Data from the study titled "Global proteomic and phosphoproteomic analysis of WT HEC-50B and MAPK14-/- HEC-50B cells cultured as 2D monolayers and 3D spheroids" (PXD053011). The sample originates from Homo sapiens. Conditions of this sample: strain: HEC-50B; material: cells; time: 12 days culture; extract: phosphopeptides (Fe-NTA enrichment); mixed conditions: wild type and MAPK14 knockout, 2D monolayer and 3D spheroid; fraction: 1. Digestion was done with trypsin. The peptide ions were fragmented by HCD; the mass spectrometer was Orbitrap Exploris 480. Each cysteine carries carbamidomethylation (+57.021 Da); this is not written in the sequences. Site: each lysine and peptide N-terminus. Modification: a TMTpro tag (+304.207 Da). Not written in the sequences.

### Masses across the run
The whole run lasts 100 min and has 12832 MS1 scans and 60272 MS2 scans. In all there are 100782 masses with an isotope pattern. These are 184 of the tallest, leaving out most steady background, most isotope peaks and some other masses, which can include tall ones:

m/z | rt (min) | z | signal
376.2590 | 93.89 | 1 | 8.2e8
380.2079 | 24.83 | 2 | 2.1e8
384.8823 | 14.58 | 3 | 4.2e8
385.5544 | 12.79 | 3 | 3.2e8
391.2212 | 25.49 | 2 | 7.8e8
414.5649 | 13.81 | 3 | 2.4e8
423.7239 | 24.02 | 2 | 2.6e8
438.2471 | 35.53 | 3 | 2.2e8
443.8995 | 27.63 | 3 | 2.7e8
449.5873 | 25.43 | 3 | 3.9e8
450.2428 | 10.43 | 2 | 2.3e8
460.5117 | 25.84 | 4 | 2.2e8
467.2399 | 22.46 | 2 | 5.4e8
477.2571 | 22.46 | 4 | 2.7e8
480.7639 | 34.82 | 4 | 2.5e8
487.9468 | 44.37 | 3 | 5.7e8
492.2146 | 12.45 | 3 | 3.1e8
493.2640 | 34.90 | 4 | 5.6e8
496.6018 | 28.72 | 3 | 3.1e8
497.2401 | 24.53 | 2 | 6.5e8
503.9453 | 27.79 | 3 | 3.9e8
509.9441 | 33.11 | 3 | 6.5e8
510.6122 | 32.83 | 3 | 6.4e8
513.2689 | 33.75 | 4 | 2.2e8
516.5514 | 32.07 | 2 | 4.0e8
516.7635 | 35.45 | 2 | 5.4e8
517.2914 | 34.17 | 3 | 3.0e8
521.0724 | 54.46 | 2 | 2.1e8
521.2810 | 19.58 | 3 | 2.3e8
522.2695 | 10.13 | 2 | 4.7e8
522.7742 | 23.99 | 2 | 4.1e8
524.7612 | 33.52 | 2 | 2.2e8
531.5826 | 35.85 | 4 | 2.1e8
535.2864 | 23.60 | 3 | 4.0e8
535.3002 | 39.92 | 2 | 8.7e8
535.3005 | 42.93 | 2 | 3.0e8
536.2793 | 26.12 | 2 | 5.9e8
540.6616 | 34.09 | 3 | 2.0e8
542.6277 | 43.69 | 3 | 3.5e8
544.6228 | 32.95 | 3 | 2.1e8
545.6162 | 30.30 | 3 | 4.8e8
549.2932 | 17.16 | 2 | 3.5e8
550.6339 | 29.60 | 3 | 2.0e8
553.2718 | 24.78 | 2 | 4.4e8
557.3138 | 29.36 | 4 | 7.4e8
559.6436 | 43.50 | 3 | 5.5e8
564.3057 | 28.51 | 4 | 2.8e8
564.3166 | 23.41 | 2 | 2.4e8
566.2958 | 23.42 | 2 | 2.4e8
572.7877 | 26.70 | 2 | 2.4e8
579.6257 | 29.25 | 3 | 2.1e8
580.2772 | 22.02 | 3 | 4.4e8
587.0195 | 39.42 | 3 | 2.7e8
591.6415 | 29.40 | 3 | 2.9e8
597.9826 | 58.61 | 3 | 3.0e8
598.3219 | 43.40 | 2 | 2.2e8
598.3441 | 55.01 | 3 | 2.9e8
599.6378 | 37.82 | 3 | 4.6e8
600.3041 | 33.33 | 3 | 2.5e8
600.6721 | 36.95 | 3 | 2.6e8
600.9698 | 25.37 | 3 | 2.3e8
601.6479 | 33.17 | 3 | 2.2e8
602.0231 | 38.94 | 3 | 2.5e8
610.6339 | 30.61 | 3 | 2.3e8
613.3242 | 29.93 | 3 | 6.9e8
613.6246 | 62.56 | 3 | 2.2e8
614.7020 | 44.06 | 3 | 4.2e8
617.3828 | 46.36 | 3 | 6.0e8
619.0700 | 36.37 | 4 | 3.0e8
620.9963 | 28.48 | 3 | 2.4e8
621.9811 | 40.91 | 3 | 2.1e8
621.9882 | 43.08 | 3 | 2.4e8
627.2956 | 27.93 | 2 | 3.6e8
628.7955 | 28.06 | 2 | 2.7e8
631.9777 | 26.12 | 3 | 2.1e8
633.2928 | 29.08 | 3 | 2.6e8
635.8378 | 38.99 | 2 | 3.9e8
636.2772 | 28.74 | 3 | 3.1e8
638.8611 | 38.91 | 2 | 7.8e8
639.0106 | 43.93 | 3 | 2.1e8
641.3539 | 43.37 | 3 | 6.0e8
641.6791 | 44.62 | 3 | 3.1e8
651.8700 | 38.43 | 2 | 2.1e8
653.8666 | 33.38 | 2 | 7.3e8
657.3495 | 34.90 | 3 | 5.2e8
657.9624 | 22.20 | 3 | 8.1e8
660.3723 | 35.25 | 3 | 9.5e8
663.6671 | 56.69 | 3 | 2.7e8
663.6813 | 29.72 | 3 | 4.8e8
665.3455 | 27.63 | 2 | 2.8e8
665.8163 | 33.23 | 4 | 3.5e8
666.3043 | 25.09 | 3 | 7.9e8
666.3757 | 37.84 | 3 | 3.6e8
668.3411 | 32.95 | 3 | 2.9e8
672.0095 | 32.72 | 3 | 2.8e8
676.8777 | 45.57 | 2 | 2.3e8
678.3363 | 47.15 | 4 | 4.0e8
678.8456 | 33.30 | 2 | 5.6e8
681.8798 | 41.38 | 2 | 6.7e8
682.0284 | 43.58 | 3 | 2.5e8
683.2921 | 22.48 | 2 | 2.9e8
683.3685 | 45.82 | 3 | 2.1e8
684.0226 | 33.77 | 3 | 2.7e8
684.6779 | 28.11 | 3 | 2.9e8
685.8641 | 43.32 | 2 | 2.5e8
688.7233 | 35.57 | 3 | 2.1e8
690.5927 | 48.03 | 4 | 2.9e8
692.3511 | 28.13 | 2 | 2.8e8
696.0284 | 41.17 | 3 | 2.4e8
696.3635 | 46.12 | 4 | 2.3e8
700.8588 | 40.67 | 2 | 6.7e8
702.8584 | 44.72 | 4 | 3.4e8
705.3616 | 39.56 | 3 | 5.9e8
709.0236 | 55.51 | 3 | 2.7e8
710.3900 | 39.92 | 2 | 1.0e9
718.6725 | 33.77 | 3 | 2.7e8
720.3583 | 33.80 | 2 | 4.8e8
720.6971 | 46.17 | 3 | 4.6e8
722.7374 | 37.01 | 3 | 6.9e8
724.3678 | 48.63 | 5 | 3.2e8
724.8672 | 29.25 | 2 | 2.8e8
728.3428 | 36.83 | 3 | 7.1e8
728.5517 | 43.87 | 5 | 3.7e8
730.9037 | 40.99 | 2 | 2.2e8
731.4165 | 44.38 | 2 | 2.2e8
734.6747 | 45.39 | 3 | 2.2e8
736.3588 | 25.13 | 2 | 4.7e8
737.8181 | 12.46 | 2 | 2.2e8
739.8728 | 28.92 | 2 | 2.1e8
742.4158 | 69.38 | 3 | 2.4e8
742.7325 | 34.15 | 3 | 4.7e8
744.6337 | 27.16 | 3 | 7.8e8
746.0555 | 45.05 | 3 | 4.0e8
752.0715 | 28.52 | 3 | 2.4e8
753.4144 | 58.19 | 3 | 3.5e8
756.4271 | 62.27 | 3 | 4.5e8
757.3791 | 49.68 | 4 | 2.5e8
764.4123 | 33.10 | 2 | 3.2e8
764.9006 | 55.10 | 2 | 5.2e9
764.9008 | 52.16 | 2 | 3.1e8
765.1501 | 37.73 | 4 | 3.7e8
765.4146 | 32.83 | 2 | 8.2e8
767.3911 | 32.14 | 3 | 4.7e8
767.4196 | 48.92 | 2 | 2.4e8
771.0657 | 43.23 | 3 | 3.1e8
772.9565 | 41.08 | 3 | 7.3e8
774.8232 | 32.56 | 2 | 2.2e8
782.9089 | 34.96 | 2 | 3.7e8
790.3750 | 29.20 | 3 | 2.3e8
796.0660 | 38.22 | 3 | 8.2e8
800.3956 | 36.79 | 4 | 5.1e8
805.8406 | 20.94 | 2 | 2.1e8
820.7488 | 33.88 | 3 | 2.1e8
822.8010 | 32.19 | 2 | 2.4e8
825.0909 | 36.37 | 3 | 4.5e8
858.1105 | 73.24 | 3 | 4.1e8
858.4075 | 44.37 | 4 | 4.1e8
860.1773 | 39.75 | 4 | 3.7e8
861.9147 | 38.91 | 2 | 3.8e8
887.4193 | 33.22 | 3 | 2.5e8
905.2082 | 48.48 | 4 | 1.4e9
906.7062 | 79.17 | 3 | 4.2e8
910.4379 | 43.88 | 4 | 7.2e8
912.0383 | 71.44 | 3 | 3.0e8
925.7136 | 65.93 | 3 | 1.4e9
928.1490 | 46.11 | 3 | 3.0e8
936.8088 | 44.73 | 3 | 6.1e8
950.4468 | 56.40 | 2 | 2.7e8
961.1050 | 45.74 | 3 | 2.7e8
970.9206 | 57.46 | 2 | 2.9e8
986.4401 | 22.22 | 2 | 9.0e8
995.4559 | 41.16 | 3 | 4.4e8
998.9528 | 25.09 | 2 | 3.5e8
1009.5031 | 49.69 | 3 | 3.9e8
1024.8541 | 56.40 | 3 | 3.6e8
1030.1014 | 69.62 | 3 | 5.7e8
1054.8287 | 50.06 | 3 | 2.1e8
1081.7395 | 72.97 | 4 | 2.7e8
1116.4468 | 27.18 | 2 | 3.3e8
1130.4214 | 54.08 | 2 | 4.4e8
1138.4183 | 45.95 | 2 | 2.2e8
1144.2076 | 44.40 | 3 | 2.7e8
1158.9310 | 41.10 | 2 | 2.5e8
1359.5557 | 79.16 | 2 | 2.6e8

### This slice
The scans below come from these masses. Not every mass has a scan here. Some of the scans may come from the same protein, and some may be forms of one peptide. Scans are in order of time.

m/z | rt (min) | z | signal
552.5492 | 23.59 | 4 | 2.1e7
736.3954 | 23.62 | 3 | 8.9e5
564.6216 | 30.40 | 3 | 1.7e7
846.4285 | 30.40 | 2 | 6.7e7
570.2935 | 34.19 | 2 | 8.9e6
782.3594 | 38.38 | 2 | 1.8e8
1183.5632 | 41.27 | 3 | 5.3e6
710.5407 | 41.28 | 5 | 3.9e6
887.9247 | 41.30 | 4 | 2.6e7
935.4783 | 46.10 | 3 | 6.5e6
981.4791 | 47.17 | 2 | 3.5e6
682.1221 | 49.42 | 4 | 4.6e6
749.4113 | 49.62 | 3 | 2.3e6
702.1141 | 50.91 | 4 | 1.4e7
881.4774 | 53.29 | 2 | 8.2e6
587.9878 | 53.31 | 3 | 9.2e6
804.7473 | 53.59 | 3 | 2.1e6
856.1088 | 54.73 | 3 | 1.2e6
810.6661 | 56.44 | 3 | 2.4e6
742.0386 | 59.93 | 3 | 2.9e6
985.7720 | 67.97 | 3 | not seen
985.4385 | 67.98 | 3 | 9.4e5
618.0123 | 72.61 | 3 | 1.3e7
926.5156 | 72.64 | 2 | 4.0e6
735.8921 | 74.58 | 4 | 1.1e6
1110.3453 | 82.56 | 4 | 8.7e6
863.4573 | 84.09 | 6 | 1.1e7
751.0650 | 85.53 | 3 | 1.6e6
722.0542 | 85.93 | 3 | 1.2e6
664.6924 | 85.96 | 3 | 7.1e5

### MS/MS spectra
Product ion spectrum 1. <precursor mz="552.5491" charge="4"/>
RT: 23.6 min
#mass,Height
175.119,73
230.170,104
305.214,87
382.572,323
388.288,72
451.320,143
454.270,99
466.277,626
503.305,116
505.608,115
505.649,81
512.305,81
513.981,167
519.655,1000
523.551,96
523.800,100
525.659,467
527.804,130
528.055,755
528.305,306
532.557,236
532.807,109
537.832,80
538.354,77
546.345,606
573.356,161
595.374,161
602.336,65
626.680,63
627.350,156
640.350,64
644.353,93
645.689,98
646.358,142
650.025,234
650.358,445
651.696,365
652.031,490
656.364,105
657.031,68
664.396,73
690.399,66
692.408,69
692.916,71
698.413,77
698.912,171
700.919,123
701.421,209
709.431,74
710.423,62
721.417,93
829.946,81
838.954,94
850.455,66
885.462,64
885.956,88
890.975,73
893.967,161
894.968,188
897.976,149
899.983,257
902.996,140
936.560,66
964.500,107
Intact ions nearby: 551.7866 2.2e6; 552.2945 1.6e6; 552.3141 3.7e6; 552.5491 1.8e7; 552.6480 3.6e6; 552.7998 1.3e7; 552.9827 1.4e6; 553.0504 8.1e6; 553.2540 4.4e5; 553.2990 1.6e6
Sequences that fit:
- RKHDNEGS(+79.97)GSK [almost certain]
Identified fragments: 451.320 (y1), 538.354 (y2), 595.374 (y3), 573.356 (b4 2+), 382.572 (b4 3+), 664.396 (y4-H3PO4), 721.417 (y5-H3PO4), 850.455 (y6-H3PO4), 964.500 (y7-H3PO4), 829.946 (b10-H3PO4 2+), 528.055 (parent-H3PO4 4+), 305.214 (cleaved tag), 528.305 (parent-H3PO4 4+ M+1)

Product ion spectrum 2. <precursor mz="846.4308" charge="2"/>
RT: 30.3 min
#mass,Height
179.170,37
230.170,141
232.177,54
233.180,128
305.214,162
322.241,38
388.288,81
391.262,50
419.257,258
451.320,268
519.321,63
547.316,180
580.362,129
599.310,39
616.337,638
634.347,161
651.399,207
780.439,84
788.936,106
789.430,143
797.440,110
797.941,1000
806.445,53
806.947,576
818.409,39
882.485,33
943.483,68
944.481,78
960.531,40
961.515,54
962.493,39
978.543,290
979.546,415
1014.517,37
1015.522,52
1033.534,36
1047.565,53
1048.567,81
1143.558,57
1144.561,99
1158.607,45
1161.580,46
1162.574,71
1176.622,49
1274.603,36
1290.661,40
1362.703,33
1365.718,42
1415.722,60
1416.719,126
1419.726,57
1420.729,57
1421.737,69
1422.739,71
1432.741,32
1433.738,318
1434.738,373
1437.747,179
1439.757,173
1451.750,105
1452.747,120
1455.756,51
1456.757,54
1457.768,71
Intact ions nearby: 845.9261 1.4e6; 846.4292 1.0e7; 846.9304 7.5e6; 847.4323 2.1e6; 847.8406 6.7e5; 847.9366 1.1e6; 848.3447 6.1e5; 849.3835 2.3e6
Sequences that fit:
- NQS(+79.97)PTEAEK [almost certain]
Identified fragments: 451.320 (y1), 580.362 (y2), 651.399 (y3), 780.439 (y4), 978.543 (y6), 419.257 (b1), 547.316 (b2), 960.531 (y6-H2O), 961.515 (y6-NH3), 1047.565 (y7-H3PO4), 616.337 (b3-H3PO4), 943.483 (b6-H3PO4), 1014.517 (b7-H3PO4), 1143.558 (b8-H3PO4), 391.262 (a1), 519.321 (a2), 797.440 (parent-H3PO4 2+), 305.214 (cleaved tag), 944.481 (b6-H3PO4 M+1)

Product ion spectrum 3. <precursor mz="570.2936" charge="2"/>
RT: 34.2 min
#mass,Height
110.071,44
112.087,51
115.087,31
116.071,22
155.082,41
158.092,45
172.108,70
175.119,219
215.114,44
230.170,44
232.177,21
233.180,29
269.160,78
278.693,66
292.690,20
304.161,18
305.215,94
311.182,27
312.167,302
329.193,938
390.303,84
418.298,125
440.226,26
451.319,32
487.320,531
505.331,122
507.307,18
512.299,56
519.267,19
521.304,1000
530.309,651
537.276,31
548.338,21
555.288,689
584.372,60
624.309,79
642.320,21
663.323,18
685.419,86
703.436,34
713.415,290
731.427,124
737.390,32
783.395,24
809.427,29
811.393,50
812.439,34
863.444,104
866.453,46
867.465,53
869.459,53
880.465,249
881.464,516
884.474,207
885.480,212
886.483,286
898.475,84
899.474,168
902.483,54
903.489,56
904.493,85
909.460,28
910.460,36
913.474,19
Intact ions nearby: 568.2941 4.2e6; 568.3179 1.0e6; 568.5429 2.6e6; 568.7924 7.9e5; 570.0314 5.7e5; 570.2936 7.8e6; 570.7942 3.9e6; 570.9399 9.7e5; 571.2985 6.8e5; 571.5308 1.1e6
Sequences that fit:
- LS(+79.97)PEPGR [almost certain]
Identified fragments: 175.119 (y1), 329.193 (y3), 555.288 (y5), 418.298 (b1), 811.393 (b4), 158.092 (y1-NH3), 215.114 (y2-NH3), 311.182 (y3-H2O), 312.167 (y3-NH3), 440.226 (y4-H2O), 537.276 (y5-H2O), 624.309 (y6-H3PO4), 487.320 (b2-H3PO4), 584.372 (b3-H3PO4), 713.415 (b4-H3PO4), 390.303 (a1), 783.395 (a4), 521.304 (parent-H3PO4 2+), 155.082 (int PG), 112.087 (immonium R-NH3), 305.215 (cleaved tag)

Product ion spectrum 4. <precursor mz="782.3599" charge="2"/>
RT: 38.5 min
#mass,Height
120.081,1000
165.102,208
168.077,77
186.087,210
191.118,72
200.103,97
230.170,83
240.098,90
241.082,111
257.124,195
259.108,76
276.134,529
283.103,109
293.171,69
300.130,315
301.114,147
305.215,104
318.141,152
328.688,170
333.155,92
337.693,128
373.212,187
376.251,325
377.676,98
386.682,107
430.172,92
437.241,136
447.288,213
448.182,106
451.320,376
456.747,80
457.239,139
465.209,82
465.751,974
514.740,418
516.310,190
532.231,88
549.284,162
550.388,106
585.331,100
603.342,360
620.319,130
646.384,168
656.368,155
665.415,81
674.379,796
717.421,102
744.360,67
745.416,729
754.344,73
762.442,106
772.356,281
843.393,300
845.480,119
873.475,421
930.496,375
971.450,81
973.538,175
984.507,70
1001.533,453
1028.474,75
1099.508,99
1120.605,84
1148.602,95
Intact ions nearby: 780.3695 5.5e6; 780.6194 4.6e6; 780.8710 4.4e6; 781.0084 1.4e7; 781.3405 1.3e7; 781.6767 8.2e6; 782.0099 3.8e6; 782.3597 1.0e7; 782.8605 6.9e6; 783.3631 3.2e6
Sequences that fit:
- AAS(+79.97)SAAQGAFQGN [highly likely]
Identified fragments: 318.141 (y3), 465.209 (y4), 376.251 (b1), 447.288 (b2), 772.356 (b5), 843.393 (b6), 971.450 (b7), 1028.474 (b8), 1099.508 (b9), 300.130 (y3-H2O), 301.114 (y3-NH3), 448.182 (y4-NH3), 516.310 (b3-H3PO4), 603.342 (b4-H3PO4), 674.379 (b5-H3PO4), 754.344 (b5-H2O), 745.416 (b6-H3PO4), 873.475 (b7-H3PO4), 930.496 (b8-H3PO4), 1001.533 (b9-H3PO4), 1148.602 (b10-H3PO4), 744.360 (a5), 186.087 (int QG), 200.103 (int AQ), 257.124 (int AQG), 276.134 (int FQ), 333.155 (int FQG), 120.081 (immonium F), 305.215 (cleaved tag)

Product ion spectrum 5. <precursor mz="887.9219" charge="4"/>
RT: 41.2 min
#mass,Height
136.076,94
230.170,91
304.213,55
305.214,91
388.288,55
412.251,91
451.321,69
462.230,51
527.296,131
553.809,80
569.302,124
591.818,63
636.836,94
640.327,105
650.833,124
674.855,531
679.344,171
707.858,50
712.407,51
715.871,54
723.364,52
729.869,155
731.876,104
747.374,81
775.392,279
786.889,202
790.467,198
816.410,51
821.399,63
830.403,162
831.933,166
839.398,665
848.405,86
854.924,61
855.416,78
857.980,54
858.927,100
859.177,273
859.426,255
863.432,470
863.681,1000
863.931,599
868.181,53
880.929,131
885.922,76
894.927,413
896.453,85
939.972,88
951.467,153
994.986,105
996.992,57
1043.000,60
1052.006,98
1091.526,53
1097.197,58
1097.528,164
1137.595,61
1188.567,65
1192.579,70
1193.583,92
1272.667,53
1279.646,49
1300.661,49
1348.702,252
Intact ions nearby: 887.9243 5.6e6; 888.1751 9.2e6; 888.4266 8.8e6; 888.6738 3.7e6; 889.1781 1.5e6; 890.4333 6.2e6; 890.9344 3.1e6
Sequences that fit:
- RGPNYTSGYGTNSELSNPS(+79.97)ETESERK [highly likely]
Identified fragments: 451.321 (y1), 304.213 (y2 2+), 412.251 (y4 2+), 527.296 (y6 2+), 591.818 (y7 2+), 880.929 (y12 2+), 1137.595 (b8), 569.302 (b8 2+), 1300.661 (b9), 650.833 (b9 2+), 679.344 (b10 2+), 729.869 (b11 2+), 786.889 (b12 2+), 830.403 (b13 2+), 894.927 (b14 2+), 951.467 (b15 2+), 994.986 (b16 2+), 1052.006 (b17 2+), 1348.702 (y9-H3PO4), 674.855 (y9-H3PO4 2+), 731.876 (y10-H3PO4 2+), 775.392 (y11-H3PO4 2+), 831.933 (y12-H3PO4 2+), 896.453 (y13-H3PO4 2+), 939.972 (y14-H3PO4 2+), 996.992 (y15-H3PO4 2+), 712.407 (b4-NH3), 821.399 (b13-H2O 2+), 885.922 (b14-H2O 2+), 1043.000 (b17-H2O 2+), 1091.526 (b18-H2O 2+), 1272.667 (a9), 863.432 (parent-H3PO4 4+), 136.076 (immonium Y), 305.214 (cleaved tag), 863.681 (parent-H3PO4 4+ M+1), 863.931 (parent-H3PO4 4+ M+2)

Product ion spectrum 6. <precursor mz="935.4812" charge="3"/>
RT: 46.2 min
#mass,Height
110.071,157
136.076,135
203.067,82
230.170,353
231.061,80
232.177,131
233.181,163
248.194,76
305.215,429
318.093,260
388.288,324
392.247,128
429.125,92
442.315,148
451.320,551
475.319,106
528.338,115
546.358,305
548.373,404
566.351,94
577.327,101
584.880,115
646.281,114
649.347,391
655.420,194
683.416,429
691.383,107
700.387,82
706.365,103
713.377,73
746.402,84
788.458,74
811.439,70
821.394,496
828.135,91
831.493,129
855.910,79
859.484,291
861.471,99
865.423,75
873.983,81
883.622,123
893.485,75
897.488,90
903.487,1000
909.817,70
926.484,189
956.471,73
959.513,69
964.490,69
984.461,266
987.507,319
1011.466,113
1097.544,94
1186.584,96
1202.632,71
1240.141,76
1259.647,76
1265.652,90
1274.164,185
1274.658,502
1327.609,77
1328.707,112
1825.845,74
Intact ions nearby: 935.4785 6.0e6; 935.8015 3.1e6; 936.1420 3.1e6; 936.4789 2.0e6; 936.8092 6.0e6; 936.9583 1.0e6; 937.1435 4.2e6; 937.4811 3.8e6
Sequences that fit: no reliable match

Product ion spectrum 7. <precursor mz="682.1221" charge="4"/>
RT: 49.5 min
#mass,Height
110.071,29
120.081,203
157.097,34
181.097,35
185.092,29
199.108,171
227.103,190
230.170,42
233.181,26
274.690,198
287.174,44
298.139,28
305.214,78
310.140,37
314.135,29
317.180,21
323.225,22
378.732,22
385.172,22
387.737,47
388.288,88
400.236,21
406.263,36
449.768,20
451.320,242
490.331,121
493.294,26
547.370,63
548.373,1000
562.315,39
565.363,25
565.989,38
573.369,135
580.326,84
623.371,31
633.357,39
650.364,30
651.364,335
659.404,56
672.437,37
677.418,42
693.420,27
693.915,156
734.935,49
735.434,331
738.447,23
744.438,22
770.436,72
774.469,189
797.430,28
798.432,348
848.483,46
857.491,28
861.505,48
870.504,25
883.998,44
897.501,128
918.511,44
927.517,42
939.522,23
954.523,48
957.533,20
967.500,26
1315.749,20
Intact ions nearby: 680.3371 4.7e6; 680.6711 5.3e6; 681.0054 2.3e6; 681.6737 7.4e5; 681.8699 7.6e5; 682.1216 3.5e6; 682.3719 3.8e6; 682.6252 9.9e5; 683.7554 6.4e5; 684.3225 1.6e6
Sequences that fit:
- TSSAFVGKT(+79.97)PEASPEPK [almost certain]
Identified fragments: 451.320 (y1), 548.373 (y2), 274.690 (y2 2+), 677.418 (y3), 774.469 (y4), 387.737 (y4 2+), 861.505 (y5), 406.263 (b1), 493.294 (b2), 580.326 (b3), 651.364 (b4), 798.432 (b5), 897.501 (b6), 954.523 (b7), 693.915 (b8 2+), 659.404 (y3-H2O), 378.732 (y4-H2O 2+), 562.315 (b3-H2O), 633.357 (b4-H2O), 735.434 (b9-H3PO4 2+), 848.483 (b11-H3PO4 2+), 883.998 (b12-H3PO4 2+), 927.517 (b13-H3PO4 2+), 967.500 (b13-H2O 2+), 623.371 (a4), 770.436 (a5), 157.097 (int VG), 185.092 (int SP), 199.108 (int PE-CO), 227.103 (int PE), 298.139 (int PEA), 314.135 (int SPE), 385.172 (int PEAS), 490.331 (int GK), 120.081 (immonium F), 305.214 (cleaved tag)

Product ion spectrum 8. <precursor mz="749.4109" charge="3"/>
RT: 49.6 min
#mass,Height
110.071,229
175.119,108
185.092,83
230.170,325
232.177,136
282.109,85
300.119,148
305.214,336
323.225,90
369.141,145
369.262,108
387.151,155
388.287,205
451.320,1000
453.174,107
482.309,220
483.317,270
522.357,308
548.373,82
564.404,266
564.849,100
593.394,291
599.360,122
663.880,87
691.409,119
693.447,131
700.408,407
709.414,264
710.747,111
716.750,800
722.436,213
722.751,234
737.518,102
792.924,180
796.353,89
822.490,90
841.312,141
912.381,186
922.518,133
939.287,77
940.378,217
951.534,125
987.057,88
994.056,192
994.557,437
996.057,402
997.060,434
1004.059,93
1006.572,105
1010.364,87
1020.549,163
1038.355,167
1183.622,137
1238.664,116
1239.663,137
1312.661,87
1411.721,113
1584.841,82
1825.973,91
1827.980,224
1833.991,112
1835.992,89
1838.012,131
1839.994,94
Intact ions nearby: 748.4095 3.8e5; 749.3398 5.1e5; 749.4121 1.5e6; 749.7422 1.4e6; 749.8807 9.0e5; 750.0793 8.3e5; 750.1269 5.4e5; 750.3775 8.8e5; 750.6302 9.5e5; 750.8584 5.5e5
Sequences that fit:
- KVEYS(+79.97)EEELK [almost certain]
Identified fragments: 451.320 (y1), 564.404 (y2), 693.447 (y3), 822.490 (y4), 951.534 (y5), 737.518 (b1), 369.262 (b1 2+), 483.317 (b3 2+), 564.849 (b4 2+), 1020.549 (y6-H3PO4), 1183.622 (y7-H3PO4), 1312.661 (y8-H3PO4), 1411.721 (y9-H3PO4), 599.360 (b5-H3PO4 2+), 663.880 (b6-H3PO4 2+), 1584.841 (b8-H3PO4), 792.924 (b8-H3PO4 2+), 716.750 (parent-H3PO4 3+), 305.214 (cleaved tag)

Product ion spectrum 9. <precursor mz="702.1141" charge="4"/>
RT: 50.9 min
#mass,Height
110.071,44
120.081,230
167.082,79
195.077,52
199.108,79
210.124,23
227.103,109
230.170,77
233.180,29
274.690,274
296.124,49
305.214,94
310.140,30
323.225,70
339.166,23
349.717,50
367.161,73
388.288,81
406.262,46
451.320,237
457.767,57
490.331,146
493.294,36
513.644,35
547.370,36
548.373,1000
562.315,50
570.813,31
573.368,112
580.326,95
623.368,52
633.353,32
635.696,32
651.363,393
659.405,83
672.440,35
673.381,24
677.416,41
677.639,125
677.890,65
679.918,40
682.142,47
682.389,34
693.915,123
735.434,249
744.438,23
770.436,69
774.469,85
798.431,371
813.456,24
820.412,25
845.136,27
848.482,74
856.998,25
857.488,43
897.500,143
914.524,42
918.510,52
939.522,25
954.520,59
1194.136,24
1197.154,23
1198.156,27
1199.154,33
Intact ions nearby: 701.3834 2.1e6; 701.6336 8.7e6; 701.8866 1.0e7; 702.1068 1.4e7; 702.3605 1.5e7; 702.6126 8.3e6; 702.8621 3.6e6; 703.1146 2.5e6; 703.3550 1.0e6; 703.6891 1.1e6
Compared with scan 7, this peptide measures about 79.97 Da heavier. Shared peaks include scan 7's b6, b7, b8 2+, y1, y2, y2 2+, y3 and y4.
Sequences that fit:
- TSSAFVGKT(+79.97)PEAS(+79.97)PEPK [almost certain]
Identified fragments: 451.320 (y1), 548.373 (y2), 274.690 (y2 2+), 677.416 (y3), 774.469 (y4), 406.262 (b1), 493.294 (b2), 580.326 (b3), 651.363 (b4), 798.431 (b5), 897.500 (b6), 954.520 (b7), 693.915 (b8 2+), 659.405 (y3-H2O), 914.524 (y6-H3PO4), 457.767 (y6-H3PO4 2+), 570.813 (y8-H3PO4 2+), 562.315 (b3-H2O), 633.353 (b4-H2O), 735.434 (b9-H3PO4 2+), 848.482 (b11-H3PO4 2+), 623.368 (a4), 770.436 (a5), 199.108 (int PE-CO), 227.103 (int PE), 490.331 (int GK), 120.081 (immonium F), 305.214 (cleaved tag)

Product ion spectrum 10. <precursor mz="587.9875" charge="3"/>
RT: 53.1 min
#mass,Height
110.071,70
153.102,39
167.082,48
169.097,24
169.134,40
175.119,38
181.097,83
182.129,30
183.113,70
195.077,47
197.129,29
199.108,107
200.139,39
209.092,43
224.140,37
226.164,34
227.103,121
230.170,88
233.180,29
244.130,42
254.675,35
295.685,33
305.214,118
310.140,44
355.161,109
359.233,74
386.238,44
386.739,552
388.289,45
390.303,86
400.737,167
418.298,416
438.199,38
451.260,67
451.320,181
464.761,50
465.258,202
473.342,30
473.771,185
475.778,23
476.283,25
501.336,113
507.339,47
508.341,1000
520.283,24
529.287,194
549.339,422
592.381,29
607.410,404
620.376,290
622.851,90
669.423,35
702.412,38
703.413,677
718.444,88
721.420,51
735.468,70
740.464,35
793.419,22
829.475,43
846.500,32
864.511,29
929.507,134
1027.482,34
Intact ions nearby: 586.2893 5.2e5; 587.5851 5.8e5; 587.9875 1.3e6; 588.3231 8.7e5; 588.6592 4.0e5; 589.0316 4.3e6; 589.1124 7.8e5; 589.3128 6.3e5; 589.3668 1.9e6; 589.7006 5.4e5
Sequences that fit:
- IMAT(+79.97)PEQVGK [almost certain]
Identified fragments: 451.320 (y1), 226.164 (y1 2+), 508.341 (y2), 254.675 (y2 2+), 607.410 (y3), 735.468 (y4), 864.511 (y5), 418.298 (b1), 549.339 (b2), 620.376 (b3), 1027.482 (b6), 718.444 (y4-NH3), 846.500 (y5-H2O), 703.413 (b4-H3PO4), 929.507 (b6-H3PO4), 390.303 (a1), 592.381 (a3), 199.108 (int PE-CO), 209.092 (int PE-H2O), 227.103 (int PE), 355.161 (int PEQ), 305.214 (cleaved tag)

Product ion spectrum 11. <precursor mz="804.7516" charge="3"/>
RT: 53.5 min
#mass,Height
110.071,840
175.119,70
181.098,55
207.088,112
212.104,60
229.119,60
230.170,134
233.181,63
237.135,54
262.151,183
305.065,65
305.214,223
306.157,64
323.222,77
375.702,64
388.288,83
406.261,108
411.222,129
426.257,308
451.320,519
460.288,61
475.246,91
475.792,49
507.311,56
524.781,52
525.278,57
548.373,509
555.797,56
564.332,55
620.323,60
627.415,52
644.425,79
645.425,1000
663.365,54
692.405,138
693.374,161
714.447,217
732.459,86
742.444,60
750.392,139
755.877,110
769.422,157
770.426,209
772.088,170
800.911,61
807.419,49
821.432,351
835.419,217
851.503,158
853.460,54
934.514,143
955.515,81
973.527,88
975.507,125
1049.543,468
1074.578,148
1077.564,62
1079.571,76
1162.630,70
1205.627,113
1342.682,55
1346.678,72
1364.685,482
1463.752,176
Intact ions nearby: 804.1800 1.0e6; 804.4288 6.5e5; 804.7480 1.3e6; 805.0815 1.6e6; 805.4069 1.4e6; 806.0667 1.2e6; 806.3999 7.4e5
Sequences that fit:
- TTGEGALDLSDVHS(+79.97)PPK [almost certain]
Identified fragments: 451.320 (y1), 548.373 (y2), 645.425 (y3), 475.246 (y5 2+), 524.781 (y6 2+), 406.261 (b1), 507.311 (b2), 564.332 (b3), 693.374 (b4), 750.392 (b5), 821.432 (b6), 934.514 (b7), 1049.543 (b8), 1162.630 (b9), 1364.685 (b11), 1463.752 (b12), 800.911 (b13 2+), 627.415 (y3-H2O), 714.447 (y4-H3PO4), 851.503 (y5-H3PO4), 426.257 (y5-H3PO4 2+), 475.792 (y6-H3PO4 2+), 1346.678 (b11-H2O), 835.419 (b14-H3PO4 2+), 772.088 (parent-H3PO4 3+), 229.119 (int LD), 237.135 (int VH), 305.065 (int HS(+79.97)), 110.071 (immonium H), 305.214 (cleaved tag)

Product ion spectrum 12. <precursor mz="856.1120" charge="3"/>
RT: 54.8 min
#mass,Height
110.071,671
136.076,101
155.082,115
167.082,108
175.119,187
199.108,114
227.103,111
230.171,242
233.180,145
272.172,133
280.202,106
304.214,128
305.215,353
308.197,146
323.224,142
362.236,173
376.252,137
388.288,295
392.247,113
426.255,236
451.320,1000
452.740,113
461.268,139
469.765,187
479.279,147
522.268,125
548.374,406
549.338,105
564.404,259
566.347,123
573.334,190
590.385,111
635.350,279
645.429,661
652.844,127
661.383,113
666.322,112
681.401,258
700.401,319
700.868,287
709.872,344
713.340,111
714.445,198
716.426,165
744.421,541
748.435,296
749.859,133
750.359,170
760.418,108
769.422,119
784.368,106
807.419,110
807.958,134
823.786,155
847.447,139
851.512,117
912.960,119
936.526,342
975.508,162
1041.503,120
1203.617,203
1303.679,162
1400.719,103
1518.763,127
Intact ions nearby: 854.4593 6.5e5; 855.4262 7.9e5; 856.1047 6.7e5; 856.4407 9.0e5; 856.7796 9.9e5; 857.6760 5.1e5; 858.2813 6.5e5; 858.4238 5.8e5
Compared with scan 11, the neutral mass is about 154.08 Da heavier. Shared peaks include scan 11's y1, y2 and y3. Moved by the same mass: scan 11's b2 to 661.383 (b4 here), b4 to 847.447 (b6 here), b6 to 975.508 (b8 here), b8 to 1203.617 (b10 here), b11 to 1518.763 (b13 here).
Sequences that fit:
- GPTTGEGALDLSDVHS(+79.97)PPK [highly likely]
Identified fragments: 451.320 (y1), 548.374 (y2), 645.429 (y3), 362.236 (b1), 661.383 (b4), 847.447 (b6), 975.508 (b8), 1203.617 (b10), 1518.763 (b13), 714.445 (y4-H3PO4), 851.512 (y5-H3PO4), 426.255 (y5-H3PO4 2+), 700.401 (b5-H2O), 110.071 (immonium H), 305.215 (cleaved tag)

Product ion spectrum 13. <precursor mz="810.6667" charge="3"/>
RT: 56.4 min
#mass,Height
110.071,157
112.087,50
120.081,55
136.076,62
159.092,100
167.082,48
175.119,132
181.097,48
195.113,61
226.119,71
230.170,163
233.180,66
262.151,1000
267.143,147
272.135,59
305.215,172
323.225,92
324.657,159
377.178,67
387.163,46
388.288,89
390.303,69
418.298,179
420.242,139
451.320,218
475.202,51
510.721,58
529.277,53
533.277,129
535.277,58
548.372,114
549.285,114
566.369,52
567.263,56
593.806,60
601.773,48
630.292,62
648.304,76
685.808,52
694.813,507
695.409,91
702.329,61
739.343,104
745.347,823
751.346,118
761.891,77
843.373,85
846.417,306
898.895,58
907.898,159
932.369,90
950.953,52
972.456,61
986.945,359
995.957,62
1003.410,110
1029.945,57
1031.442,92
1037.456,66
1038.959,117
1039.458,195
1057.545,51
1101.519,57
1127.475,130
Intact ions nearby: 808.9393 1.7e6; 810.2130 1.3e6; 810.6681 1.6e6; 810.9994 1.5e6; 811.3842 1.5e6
Sequences that fit:
- DELS(+79.97)DWS(+79.97)LAGEDDRDSR [almost certain]
Identified fragments: 175.119 (y1), 262.151 (y2), 377.178 (y3), 533.277 (y4), 267.143 (y4 2+), 648.304 (y5), 324.657 (y5 2+), 475.202 (y8 2+), 510.721 (y9 2+), 567.263 (y10 2+), 420.242 (b1), 549.285 (b2), 630.292 (y5-H2O), 932.369 (y8-NH3), 1003.410 (y9-NH3), 601.773 (y11-H3PO4 2+), 694.813 (y12-H3PO4 2+), 846.417 (b5-H3PO4), 272.135 (int DR), 387.163 (int DDR), 112.087 (immonium R-NH3), 159.092 (immonium W), 305.215 (cleaved tag)

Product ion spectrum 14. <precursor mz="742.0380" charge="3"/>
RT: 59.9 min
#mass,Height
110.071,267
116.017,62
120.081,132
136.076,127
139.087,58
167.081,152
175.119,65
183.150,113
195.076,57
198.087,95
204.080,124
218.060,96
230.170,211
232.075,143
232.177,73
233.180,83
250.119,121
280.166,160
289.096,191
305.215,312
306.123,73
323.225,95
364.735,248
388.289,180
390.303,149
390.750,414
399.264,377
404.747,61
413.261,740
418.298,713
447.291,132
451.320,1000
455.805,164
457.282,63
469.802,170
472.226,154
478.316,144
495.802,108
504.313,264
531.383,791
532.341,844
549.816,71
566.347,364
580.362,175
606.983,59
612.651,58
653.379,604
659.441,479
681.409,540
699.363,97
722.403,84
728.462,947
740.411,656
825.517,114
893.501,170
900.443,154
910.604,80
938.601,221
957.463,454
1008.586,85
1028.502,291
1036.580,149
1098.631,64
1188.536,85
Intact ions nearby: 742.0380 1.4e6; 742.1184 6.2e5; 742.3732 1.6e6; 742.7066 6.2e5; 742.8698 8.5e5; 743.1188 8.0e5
Sequences that fit:
- LLQS(+79.97)PLCAGCSSDK [almost certain]
Identified fragments: 451.320 (y1), 566.347 (y2), 653.379 (y3), 740.411 (y4), 900.443 (y5), 957.463 (y6), 1028.502 (y7), 1188.536 (y8), 418.298 (b1), 531.383 (b2), 659.441 (b3), 1036.580 (b6), 722.403 (y4-H2O), 728.462 (b4-H3PO4), 825.517 (b5-H3PO4), 938.601 (b6-H3PO4), 1098.631 (b7-H3PO4), 390.303 (a1), 1008.586 (a6), 204.080 (int CA-CO), 218.060 (int GC), 232.075 (int CA), 289.096 (int CAG), 305.215 (cleaved tag)

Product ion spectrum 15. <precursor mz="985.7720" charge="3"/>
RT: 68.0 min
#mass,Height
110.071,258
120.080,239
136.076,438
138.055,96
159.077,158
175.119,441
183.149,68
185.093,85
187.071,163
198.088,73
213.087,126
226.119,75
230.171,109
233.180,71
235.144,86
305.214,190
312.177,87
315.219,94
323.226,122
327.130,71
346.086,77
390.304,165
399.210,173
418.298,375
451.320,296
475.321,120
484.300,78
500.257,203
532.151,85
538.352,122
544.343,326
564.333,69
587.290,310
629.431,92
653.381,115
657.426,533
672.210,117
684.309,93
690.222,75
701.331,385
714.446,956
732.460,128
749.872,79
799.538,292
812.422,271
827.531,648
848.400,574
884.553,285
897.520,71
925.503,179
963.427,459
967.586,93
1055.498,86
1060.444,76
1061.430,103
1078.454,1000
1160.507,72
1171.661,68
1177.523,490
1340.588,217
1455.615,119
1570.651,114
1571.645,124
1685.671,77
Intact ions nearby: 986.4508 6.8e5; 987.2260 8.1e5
Sequences that fit:
- IGS(+79.97)LGLGTGEDDDYVDDFNSTSHR selected as M+1 [almost certain]
Identified fragments: 175.119 (y1), 312.177 (y2), 399.210 (y3), 500.257 (y4), 587.290 (y5), 701.331 (y6), 848.400 (y7), 963.427 (y8), 1078.454 (y9), 1177.523 (y10), 1340.588 (y11), 1455.615 (y12), 1570.651 (y13), 1685.671 (y14), 418.298 (b1), 475.321 (b2), 812.422 (b5), 925.503 (b6), 684.309 (y6-NH3), 1060.444 (y9-H2O), 1061.430 (y9-NH3), 1160.507 (y10-NH3), 544.343 (b3-H3PO4), 657.426 (b4-H3PO4), 714.446 (b5-H3PO4), 827.531 (b6-H3PO4), 884.553 (b7-H3PO4), 1171.661 (b10-H3PO4), 390.304 (a1), 159.077 (int GT), 187.071 (int GE), 346.086 (int DDD), 110.071 (immonium H), 120.080 (immonium F), 136.076 (immonium Y), 305.214 (cleaved tag), 1571.645 (y13 M+1)

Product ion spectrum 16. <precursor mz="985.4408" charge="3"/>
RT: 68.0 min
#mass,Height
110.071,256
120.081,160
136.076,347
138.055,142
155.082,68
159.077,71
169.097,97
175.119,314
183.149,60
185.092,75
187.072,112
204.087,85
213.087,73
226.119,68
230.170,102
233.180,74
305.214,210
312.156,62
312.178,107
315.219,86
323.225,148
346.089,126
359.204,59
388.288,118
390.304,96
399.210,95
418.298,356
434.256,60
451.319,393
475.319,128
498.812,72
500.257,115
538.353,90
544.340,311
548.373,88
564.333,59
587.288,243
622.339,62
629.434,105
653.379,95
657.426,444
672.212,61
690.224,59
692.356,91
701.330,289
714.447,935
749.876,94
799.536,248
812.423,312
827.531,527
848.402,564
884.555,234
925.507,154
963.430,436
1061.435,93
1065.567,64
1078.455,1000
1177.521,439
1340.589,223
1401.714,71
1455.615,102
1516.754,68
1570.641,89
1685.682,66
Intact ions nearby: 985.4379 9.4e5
Sequences that fit:
- IGS(+79.97)LGLGTGEDDDYVDDFNSTSHR [almost certain]
Identified fragments: 175.119 (y1), 312.178 (y2), 399.210 (y3), 500.257 (y4), 587.288 (y5), 701.330 (y6), 848.402 (y7), 963.430 (y8), 1078.455 (y9), 1177.521 (y10), 1340.589 (y11), 1455.615 (y12), 1570.641 (y13), 418.298 (b1), 475.319 (b2), 812.423 (b5), 925.507 (b6), 1061.435 (y9-NH3), 544.340 (b3-H3PO4), 657.426 (b4-H3PO4), 714.447 (b5-H3PO4), 827.531 (b6-H3PO4), 884.555 (b7-H3PO4), 1065.567 (b8-H2O), 1401.714 (b12-H3PO4), 1516.754 (b13-H3PO4), 390.304 (a1), 159.077 (int GT), 187.072 (int GE), 346.089 (int DDD), 110.071 (immonium H), 120.081 (immonium F), 136.076 (immonium Y), 305.214 (cleaved tag)

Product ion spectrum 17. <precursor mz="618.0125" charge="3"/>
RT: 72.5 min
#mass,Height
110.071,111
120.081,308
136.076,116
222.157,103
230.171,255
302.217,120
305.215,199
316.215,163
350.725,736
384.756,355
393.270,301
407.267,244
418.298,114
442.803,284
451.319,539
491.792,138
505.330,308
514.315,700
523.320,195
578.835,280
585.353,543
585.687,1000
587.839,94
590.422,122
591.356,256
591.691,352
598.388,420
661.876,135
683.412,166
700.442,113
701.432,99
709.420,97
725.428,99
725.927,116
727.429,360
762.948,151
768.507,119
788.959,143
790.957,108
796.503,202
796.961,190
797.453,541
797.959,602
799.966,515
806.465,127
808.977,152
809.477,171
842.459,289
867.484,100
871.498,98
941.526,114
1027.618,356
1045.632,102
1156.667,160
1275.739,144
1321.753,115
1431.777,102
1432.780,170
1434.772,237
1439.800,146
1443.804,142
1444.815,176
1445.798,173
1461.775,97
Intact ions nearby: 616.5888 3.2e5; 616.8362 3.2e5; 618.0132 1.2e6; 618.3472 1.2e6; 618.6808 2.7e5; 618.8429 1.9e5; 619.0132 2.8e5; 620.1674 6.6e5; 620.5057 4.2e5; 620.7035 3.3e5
Sequences that fit:
- RLGS(+79.97)LVDEFK [almost certain]
Identified fragments: 451.319 (y1), 598.388 (y2), 727.429 (y3), 842.459 (y4), 941.526 (y5), 316.215 (b3 2+), 709.420 (y3-H2O), 700.442 (b4-H3PO4), 350.725 (b4-H3PO4 2+), 407.267 (b5-H3PO4 2+), 1027.618 (b7-H3PO4), 514.315 (b7-H3PO4 2+), 1156.667 (b8-H3PO4), 578.835 (b8-H3PO4 2+), 585.353 (parent-H3PO4 3+), 120.081 (immonium F), 305.215 (cleaved tag), 585.687 (parent-H3PO4 3+ M+1)

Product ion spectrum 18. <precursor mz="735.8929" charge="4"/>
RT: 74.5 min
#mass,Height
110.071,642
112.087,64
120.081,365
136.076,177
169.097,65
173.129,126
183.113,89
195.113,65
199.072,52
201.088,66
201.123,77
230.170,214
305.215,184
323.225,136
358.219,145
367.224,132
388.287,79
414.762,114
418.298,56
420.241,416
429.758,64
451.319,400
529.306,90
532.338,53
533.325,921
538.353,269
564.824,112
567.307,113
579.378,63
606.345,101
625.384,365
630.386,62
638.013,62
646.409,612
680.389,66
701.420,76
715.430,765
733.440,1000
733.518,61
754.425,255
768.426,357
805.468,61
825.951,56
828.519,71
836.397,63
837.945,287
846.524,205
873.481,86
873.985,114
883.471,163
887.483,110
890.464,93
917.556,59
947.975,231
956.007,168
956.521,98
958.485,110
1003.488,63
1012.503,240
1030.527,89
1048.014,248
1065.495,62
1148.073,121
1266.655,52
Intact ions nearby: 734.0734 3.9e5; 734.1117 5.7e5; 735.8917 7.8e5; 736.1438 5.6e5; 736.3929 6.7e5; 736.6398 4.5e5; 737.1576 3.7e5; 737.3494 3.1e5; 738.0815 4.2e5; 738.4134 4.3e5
Sequences that fit:
- DIISIAEDEDLRVHFEESSK [almost certain]
Identified fragments: 451.319 (y1), 538.353 (y2), 625.384 (y3), 754.425 (y4), 883.471 (y5), 1030.527 (y6), 1266.655 (y8), 768.426 (y10 2+), 825.951 (y11 2+), 890.464 (y12 2+), 947.975 (y13 2+), 1012.503 (y14 2+), 1048.014 (y15 2+), 1148.073 (y17 2+), 420.241 (b1), 533.325 (b2), 646.409 (b3), 733.440 (b4), 846.524 (b5), 917.556 (b6), 837.945 (b12 2+), 887.483 (b13 2+), 956.007 (b14 2+), 1003.488 (y14-H2O 2+), 715.430 (b4-H2O), 828.519 (b5-H2O), 173.129 (int IS-CO), 183.113 (int IS-H2O), 201.088 (int AE), 201.123 (int IS), 110.071 (immonium H), 112.087 (immonium R-NH3), 120.081 (immonium F), 305.215 (cleaved tag)

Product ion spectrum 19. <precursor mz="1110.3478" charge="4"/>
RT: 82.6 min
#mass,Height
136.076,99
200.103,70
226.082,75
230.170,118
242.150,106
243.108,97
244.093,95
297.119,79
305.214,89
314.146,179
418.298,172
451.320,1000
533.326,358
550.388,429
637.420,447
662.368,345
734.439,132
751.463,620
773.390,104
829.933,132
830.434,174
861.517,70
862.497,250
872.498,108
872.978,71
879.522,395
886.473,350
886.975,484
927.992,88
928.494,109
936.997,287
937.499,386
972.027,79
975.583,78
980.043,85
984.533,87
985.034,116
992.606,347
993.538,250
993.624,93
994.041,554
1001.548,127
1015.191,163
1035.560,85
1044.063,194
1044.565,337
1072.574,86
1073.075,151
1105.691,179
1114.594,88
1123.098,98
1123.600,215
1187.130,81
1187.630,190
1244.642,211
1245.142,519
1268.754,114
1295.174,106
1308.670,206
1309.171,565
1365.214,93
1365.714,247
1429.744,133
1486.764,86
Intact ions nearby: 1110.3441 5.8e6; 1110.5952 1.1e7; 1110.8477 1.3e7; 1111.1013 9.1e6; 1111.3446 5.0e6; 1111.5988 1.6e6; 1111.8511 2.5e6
Sequences that fit:
- IDEPLEGSEDRIITITGTQDQIQNAQYLLQNSVK [almost certain]
Identified fragments: 451.320 (y1), 550.388 (y2), 637.420 (y3), 751.463 (y4), 879.522 (y5), 992.606 (y6), 1105.691 (y7), 1268.754 (y8), 418.298 (b1), 533.326 (b2), 662.368 (b3), 872.498 (b5), 1001.548 (b6), 773.390 (b11 2+), 829.933 (b12 2+), 886.473 (b13 2+), 936.997 (b14 2+), 993.538 (b15 2+), 1044.063 (b16 2+), 1072.574 (b17 2+), 1123.098 (b18 2+), 1187.130 (b19 2+), 1244.642 (b20 2+), 1308.670 (b21 2+), 1365.214 (b22 2+), 861.517 (y5-H2O), 862.497 (y5-NH3), 975.583 (y6-NH3), 927.992 (b14-H2O 2+), 984.533 (b15-H2O 2+), 985.034 (b15-NH3 2+), 1114.594 (b18-NH3 2+), 200.103 (int AQ), 242.150 (int QI), 243.108 (int QN), 244.093 (int QD), 314.146 (int QNA), 136.076 (immonium Y), 305.214 (cleaved tag), 830.434 (b12 2+ M+1), 886.975 (b13 2+ M+1), 928.494 (b14-H2O 2+ M+1), 937.499 (b14 2+ M+1), 994.041 (b15 2+ M+1), 1044.565 (b16 2+ M+1), 1073.075 (b17 2+ M+1), 1123.600 (b18 2+ M+1), 1187.630 (b19 2+ M+1), 1245.142 (b20 2+ M+1), 1309.171 (b21 2+ M+1), 1365.714 (b22 2+ M+1)

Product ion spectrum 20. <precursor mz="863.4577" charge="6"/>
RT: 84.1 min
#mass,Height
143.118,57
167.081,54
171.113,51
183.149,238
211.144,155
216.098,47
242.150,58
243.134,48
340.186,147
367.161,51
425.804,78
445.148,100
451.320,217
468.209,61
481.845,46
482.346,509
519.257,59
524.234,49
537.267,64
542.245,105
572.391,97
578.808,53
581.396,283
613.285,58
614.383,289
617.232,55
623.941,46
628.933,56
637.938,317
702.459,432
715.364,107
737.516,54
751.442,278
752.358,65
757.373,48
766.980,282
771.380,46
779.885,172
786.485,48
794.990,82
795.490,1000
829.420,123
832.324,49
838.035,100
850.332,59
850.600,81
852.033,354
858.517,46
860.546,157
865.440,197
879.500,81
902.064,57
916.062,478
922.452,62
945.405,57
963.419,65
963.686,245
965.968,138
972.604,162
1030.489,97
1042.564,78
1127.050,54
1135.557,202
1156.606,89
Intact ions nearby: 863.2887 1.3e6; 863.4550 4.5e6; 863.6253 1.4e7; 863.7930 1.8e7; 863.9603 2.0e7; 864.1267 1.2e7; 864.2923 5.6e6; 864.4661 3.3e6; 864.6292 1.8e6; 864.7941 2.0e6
Sequences that fit:
- KIIPTLEEGLQLPS(+79.97)PTATSQLPLESDAVECLNYQHYK [about even]
- KIIPTLEEGLQLPSPTATS(+79.97)QLPLESDAVECLNYQHYK [less likely]
- KIIPTLEEGLQLPSPT(+79.97)ATSQLPLESDAVECLNYQHYK [less likely]
- KIIPTLEEGLQLPSPTAT(+79.97)SQLPLESDAVECLNYQHYK [less likely]
The site of the modification is ambiguous.
Identified fragments for the first candidate: 451.320 (y1), 614.383 (y2), 751.442 (y3), 879.500 (y4), 1042.564 (y5), 1156.606 (y6), 578.808 (y6 2+), 715.364 (y8 2+), 779.885 (y9 2+), 829.420 (y10 2+), 922.452 (y12 2+), 965.968 (y13 2+), 1030.489 (y14 2+), 1135.557 (y16 2+), 757.373 (y16 3+), 737.516 (b1), 850.600 (b2), 425.804 (b2 2+), 963.686 (b3), 482.346 (b3 2+), 581.396 (b5 2+), 637.938 (b6 2+), 702.459 (b7 2+), 766.980 (b8 2+), 795.490 (b9 2+), 852.033 (b10 2+), 916.062 (b11 2+), 972.604 (b12 2+), 771.380 (y9-NH3 2+), 1127.050 (y16-NH3 2+), 572.391 (b5-H2O 2+), 628.933 (b6-H2O 2+), 786.485 (b9-H2O 2+), 143.118 (int GL-CO), 171.113 (int GL), 183.149 (int IP-CO), 211.144 (int IP), 216.098 (int SQ), 242.150 (int LQ), 243.134 (int LE), 340.186 (int PLE), 519.257 (int LNYQ), 542.245 (int PLESD), 613.285 (int PLESDA)

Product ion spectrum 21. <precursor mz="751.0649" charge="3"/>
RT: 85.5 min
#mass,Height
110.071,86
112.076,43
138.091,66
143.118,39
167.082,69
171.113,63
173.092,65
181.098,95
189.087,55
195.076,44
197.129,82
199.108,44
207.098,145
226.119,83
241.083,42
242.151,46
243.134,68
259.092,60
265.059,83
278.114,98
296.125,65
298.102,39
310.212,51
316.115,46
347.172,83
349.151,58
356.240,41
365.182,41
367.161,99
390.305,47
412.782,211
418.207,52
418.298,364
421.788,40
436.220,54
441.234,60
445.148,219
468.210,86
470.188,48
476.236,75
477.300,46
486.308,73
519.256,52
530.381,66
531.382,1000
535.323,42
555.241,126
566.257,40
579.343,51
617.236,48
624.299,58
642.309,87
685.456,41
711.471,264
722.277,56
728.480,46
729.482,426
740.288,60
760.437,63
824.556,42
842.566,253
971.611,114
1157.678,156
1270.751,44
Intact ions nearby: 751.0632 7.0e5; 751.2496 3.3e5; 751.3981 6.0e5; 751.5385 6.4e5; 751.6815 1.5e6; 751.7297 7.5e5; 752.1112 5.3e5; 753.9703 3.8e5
Sequences that fit:
- IIPTLEEGLQLPS(+79.97)PTATS [highly likely]
Identified fragments: 207.098 (y2), 476.236 (y5), 740.288 (y7), 418.298 (b1), 531.382 (b2), 729.482 (b4), 842.566 (b5), 971.611 (b6), 1157.678 (b8), 1270.751 (b9), 189.087 (y2-H2O), 642.309 (y7-H3PO4), 722.277 (y7-H2O), 711.471 (b4-H2O), 824.556 (b5-H2O), 390.305 (a1), 143.118 (int GL-CO), 171.113 (int GL), 173.092 (int TA), 181.098 (int PT-H2O), 199.108 (int PT), 241.083 (int EE-H2O), 242.151 (int LQ), 243.134 (int LE), 259.092 (int EE), 265.059 (int PS(+79.97)), 298.102 (int EEG-H2O), 316.115 (int EEG), 441.234 (int PTLE)

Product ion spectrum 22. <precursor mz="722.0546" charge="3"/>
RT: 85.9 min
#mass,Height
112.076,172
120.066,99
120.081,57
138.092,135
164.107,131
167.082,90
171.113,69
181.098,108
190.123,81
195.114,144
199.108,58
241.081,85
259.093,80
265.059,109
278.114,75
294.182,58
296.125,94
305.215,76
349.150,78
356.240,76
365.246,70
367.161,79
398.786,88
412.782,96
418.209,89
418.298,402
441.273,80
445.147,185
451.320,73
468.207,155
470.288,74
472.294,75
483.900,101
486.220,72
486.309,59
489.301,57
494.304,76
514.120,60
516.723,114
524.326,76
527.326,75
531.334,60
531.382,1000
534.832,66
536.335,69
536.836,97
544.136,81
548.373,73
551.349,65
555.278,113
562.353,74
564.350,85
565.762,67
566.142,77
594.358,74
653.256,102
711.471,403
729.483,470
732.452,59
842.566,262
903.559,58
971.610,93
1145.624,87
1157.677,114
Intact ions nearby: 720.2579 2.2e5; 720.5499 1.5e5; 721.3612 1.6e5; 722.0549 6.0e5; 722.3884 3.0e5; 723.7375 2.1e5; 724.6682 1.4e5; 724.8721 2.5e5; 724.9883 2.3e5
Against scan 21, this peptide measures about 87.03 Da lighter. Recurring here: scan 21's b1, b2, b4, b5, b6 and b8. Shifted by that mass: scan 21's y2 to 120.066 (y1 here), y7 to 653.256 (y6 here).
Sequences that fit:
- IIPTLEEGLQLPS(+79.97)PTAT [highly likely]
- IIPTLEEGLQLPSPT(+79.97)AT [less likely]
The site of the modification is ambiguous.
Identified fragments for the first candidate: 120.066 (y1), 653.256 (y6), 418.298 (b1), 531.382 (b2), 729.483 (b4), 842.566 (b5), 971.610 (b6), 1157.677 (b8), 555.278 (y6-H3PO4), 711.471 (b4-H2O), 305.215 (cleaved tag)

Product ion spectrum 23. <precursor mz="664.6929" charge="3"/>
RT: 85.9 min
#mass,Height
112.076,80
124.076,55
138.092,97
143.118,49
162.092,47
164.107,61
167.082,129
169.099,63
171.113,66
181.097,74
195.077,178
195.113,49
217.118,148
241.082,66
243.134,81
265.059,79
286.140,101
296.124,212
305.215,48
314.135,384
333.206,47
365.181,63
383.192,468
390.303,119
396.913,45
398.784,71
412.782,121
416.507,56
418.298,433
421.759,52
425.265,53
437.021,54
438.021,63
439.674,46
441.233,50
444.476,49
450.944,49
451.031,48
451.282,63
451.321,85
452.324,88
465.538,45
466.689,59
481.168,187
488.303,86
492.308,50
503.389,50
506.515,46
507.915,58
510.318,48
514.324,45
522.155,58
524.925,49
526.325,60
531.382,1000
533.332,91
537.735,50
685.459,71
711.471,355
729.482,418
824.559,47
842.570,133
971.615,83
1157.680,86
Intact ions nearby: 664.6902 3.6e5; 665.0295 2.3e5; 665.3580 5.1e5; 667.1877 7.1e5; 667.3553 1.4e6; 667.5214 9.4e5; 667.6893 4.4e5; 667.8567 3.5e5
Against scan 22, this peptide measures about 172.09 Da lighter. The two peak together, so the shorter may have broken off the longer in the ion source. Shared peaks include scan 22's b1, b2, b4, b5, b6 and b8. Moved by the same mass: scan 22's y6 to 481.168 (y4 here).
Sequences that fit:
- IIPTLEEGLQLPS(+79.97)PT [almost certain]
Identified fragments: 217.118 (y2), 481.168 (y4), 418.298 (b1), 531.382 (b2), 729.482 (b4), 842.570 (b5), 971.615 (b6), 1157.680 (b8), 286.140 (y3-H3PO4), 383.192 (y4-H3PO4), 711.471 (b4-H2O), 824.559 (b5-H2O), 390.303 (a1), 503.389 (a2), 143.118 (int GL-CO), 171.113 (int GL), 243.134 (int LE), 265.059 (int PS(+79.97)), 441.233 (int PTLE), 305.215 (cleaved tag)

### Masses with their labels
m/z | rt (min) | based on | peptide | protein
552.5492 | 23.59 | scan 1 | RKHDNEGS(+79.97)GSK | XRCC6
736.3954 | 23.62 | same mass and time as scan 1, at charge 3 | RKHDNEGS(+79.97)GSK | XRCC6
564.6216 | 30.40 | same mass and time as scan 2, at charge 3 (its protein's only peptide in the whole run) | NQS(+79.97)PTEAEK | NUP88 (rests on one peptide)
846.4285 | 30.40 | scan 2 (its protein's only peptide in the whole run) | NQS(+79.97)PTEAEK | NUP88 (rests on one peptide)
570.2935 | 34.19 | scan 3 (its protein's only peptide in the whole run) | LS(+79.97)PEPGR | ZNHIT6 (rests on one peptide)
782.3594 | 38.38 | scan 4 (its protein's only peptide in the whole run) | AAS(+79.97)SAAQGAFQGN | SCAMP2 (rests on one peptide)
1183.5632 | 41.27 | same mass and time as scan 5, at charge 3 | RGPNYTSGYGTNSELSNPS(+79.97)ETESERK | FXR1
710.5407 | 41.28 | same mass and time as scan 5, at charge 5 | RGPNYTSGYGTNSELSNPS(+79.97)ETESERK | FXR1
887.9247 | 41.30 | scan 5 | RGPNYTSGYGTNSELSNPS(+79.97)ETESERK | FXR1
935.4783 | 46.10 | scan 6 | unknown | -
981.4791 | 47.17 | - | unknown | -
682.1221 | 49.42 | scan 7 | TSSAFVGKT(+79.97)PEASPEPK | PSMD1
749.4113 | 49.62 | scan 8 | KVEYS(+79.97)EEELK | XRCC6
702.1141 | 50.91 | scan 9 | TSSAFVGKT(+79.97)PEAS(+79.97)PEPK | PSMD1
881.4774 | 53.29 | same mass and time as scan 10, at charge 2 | IMAT(+79.97)PEQVGK | XRCC6
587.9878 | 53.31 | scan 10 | IMAT(+79.97)PEQVGK | XRCC6
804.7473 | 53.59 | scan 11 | TTGEGALDLSDVHS(+79.97)PPK | CEP43
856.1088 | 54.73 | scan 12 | GPTTGEGALDLSDVHS(+79.97)PPK | CEP43
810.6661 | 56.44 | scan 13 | DELS(+79.97)DWS(+79.97)LAGEDDRDSR | FXR1
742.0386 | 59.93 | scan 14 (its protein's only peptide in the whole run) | LLQS(+79.97)PLCAGCSSDK | ANAPC2 (rests on one peptide)
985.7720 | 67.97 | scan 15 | IGS(+79.97)LGLGTGEDDDYVDDFNSTSHR selected as M+1 | CEP43
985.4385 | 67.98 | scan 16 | IGS(+79.97)LGLGTGEDDDYVDDFNSTSHR | CEP43
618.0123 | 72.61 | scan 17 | RLGS(+79.97)LVDEFK | XRCC6
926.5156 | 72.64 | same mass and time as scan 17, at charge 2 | RLGS(+79.97)LVDEFK | XRCC6
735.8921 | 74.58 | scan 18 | DIISIAEDEDLRVHFEESSK | XRCC6
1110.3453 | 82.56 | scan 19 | IDEPLEGSEDRIITITGTQDQIQNAQYLLQNSVK | HNRNPK
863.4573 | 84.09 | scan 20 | KIIPTLEEGLQLPS(+79.97)PTATSQLPLESDAVECLNYQHYK (site uncertain) | HNRNPK
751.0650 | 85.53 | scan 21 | IIPTLEEGLQLPS(+79.97)PTATS | HNRNPK
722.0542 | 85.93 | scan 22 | IIPTLEEGLQLPS(+79.97)PTAT (site uncertain) | HNRNPK
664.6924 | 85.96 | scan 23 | IIPTLEEGLQLPS(+79.97)PT | HNRNPK

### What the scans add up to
- Scans 1, 8, 10, 17 and 18: 5 peptides of X-ray repair cross-complementing protein 6 (XRCC6, P12956). These scans cover residues 219-238, 452-461, 517-526, 543-553 and 556-565 of its 609 residues.
- Scans 5 and 13: 2 peptides of RNA-binding protein FXR1 (FXR1, P51114). These scans cover residues 391-433 of its 621 residues.
- Scans 11, 12, 15 and 16: 3 peptides of Centrosomal protein 43 (CEP43, O95684). These scans cover residues 141-159 and 324-347 of its 399 residues.
- Scans 19, 20, 21, 22 and 23: 5 peptides of Heterogeneous nuclear ribonucleoprotein K (HNRNPK, P61978). These scans cover residues 103-139 and 423-456 of its 463 residues.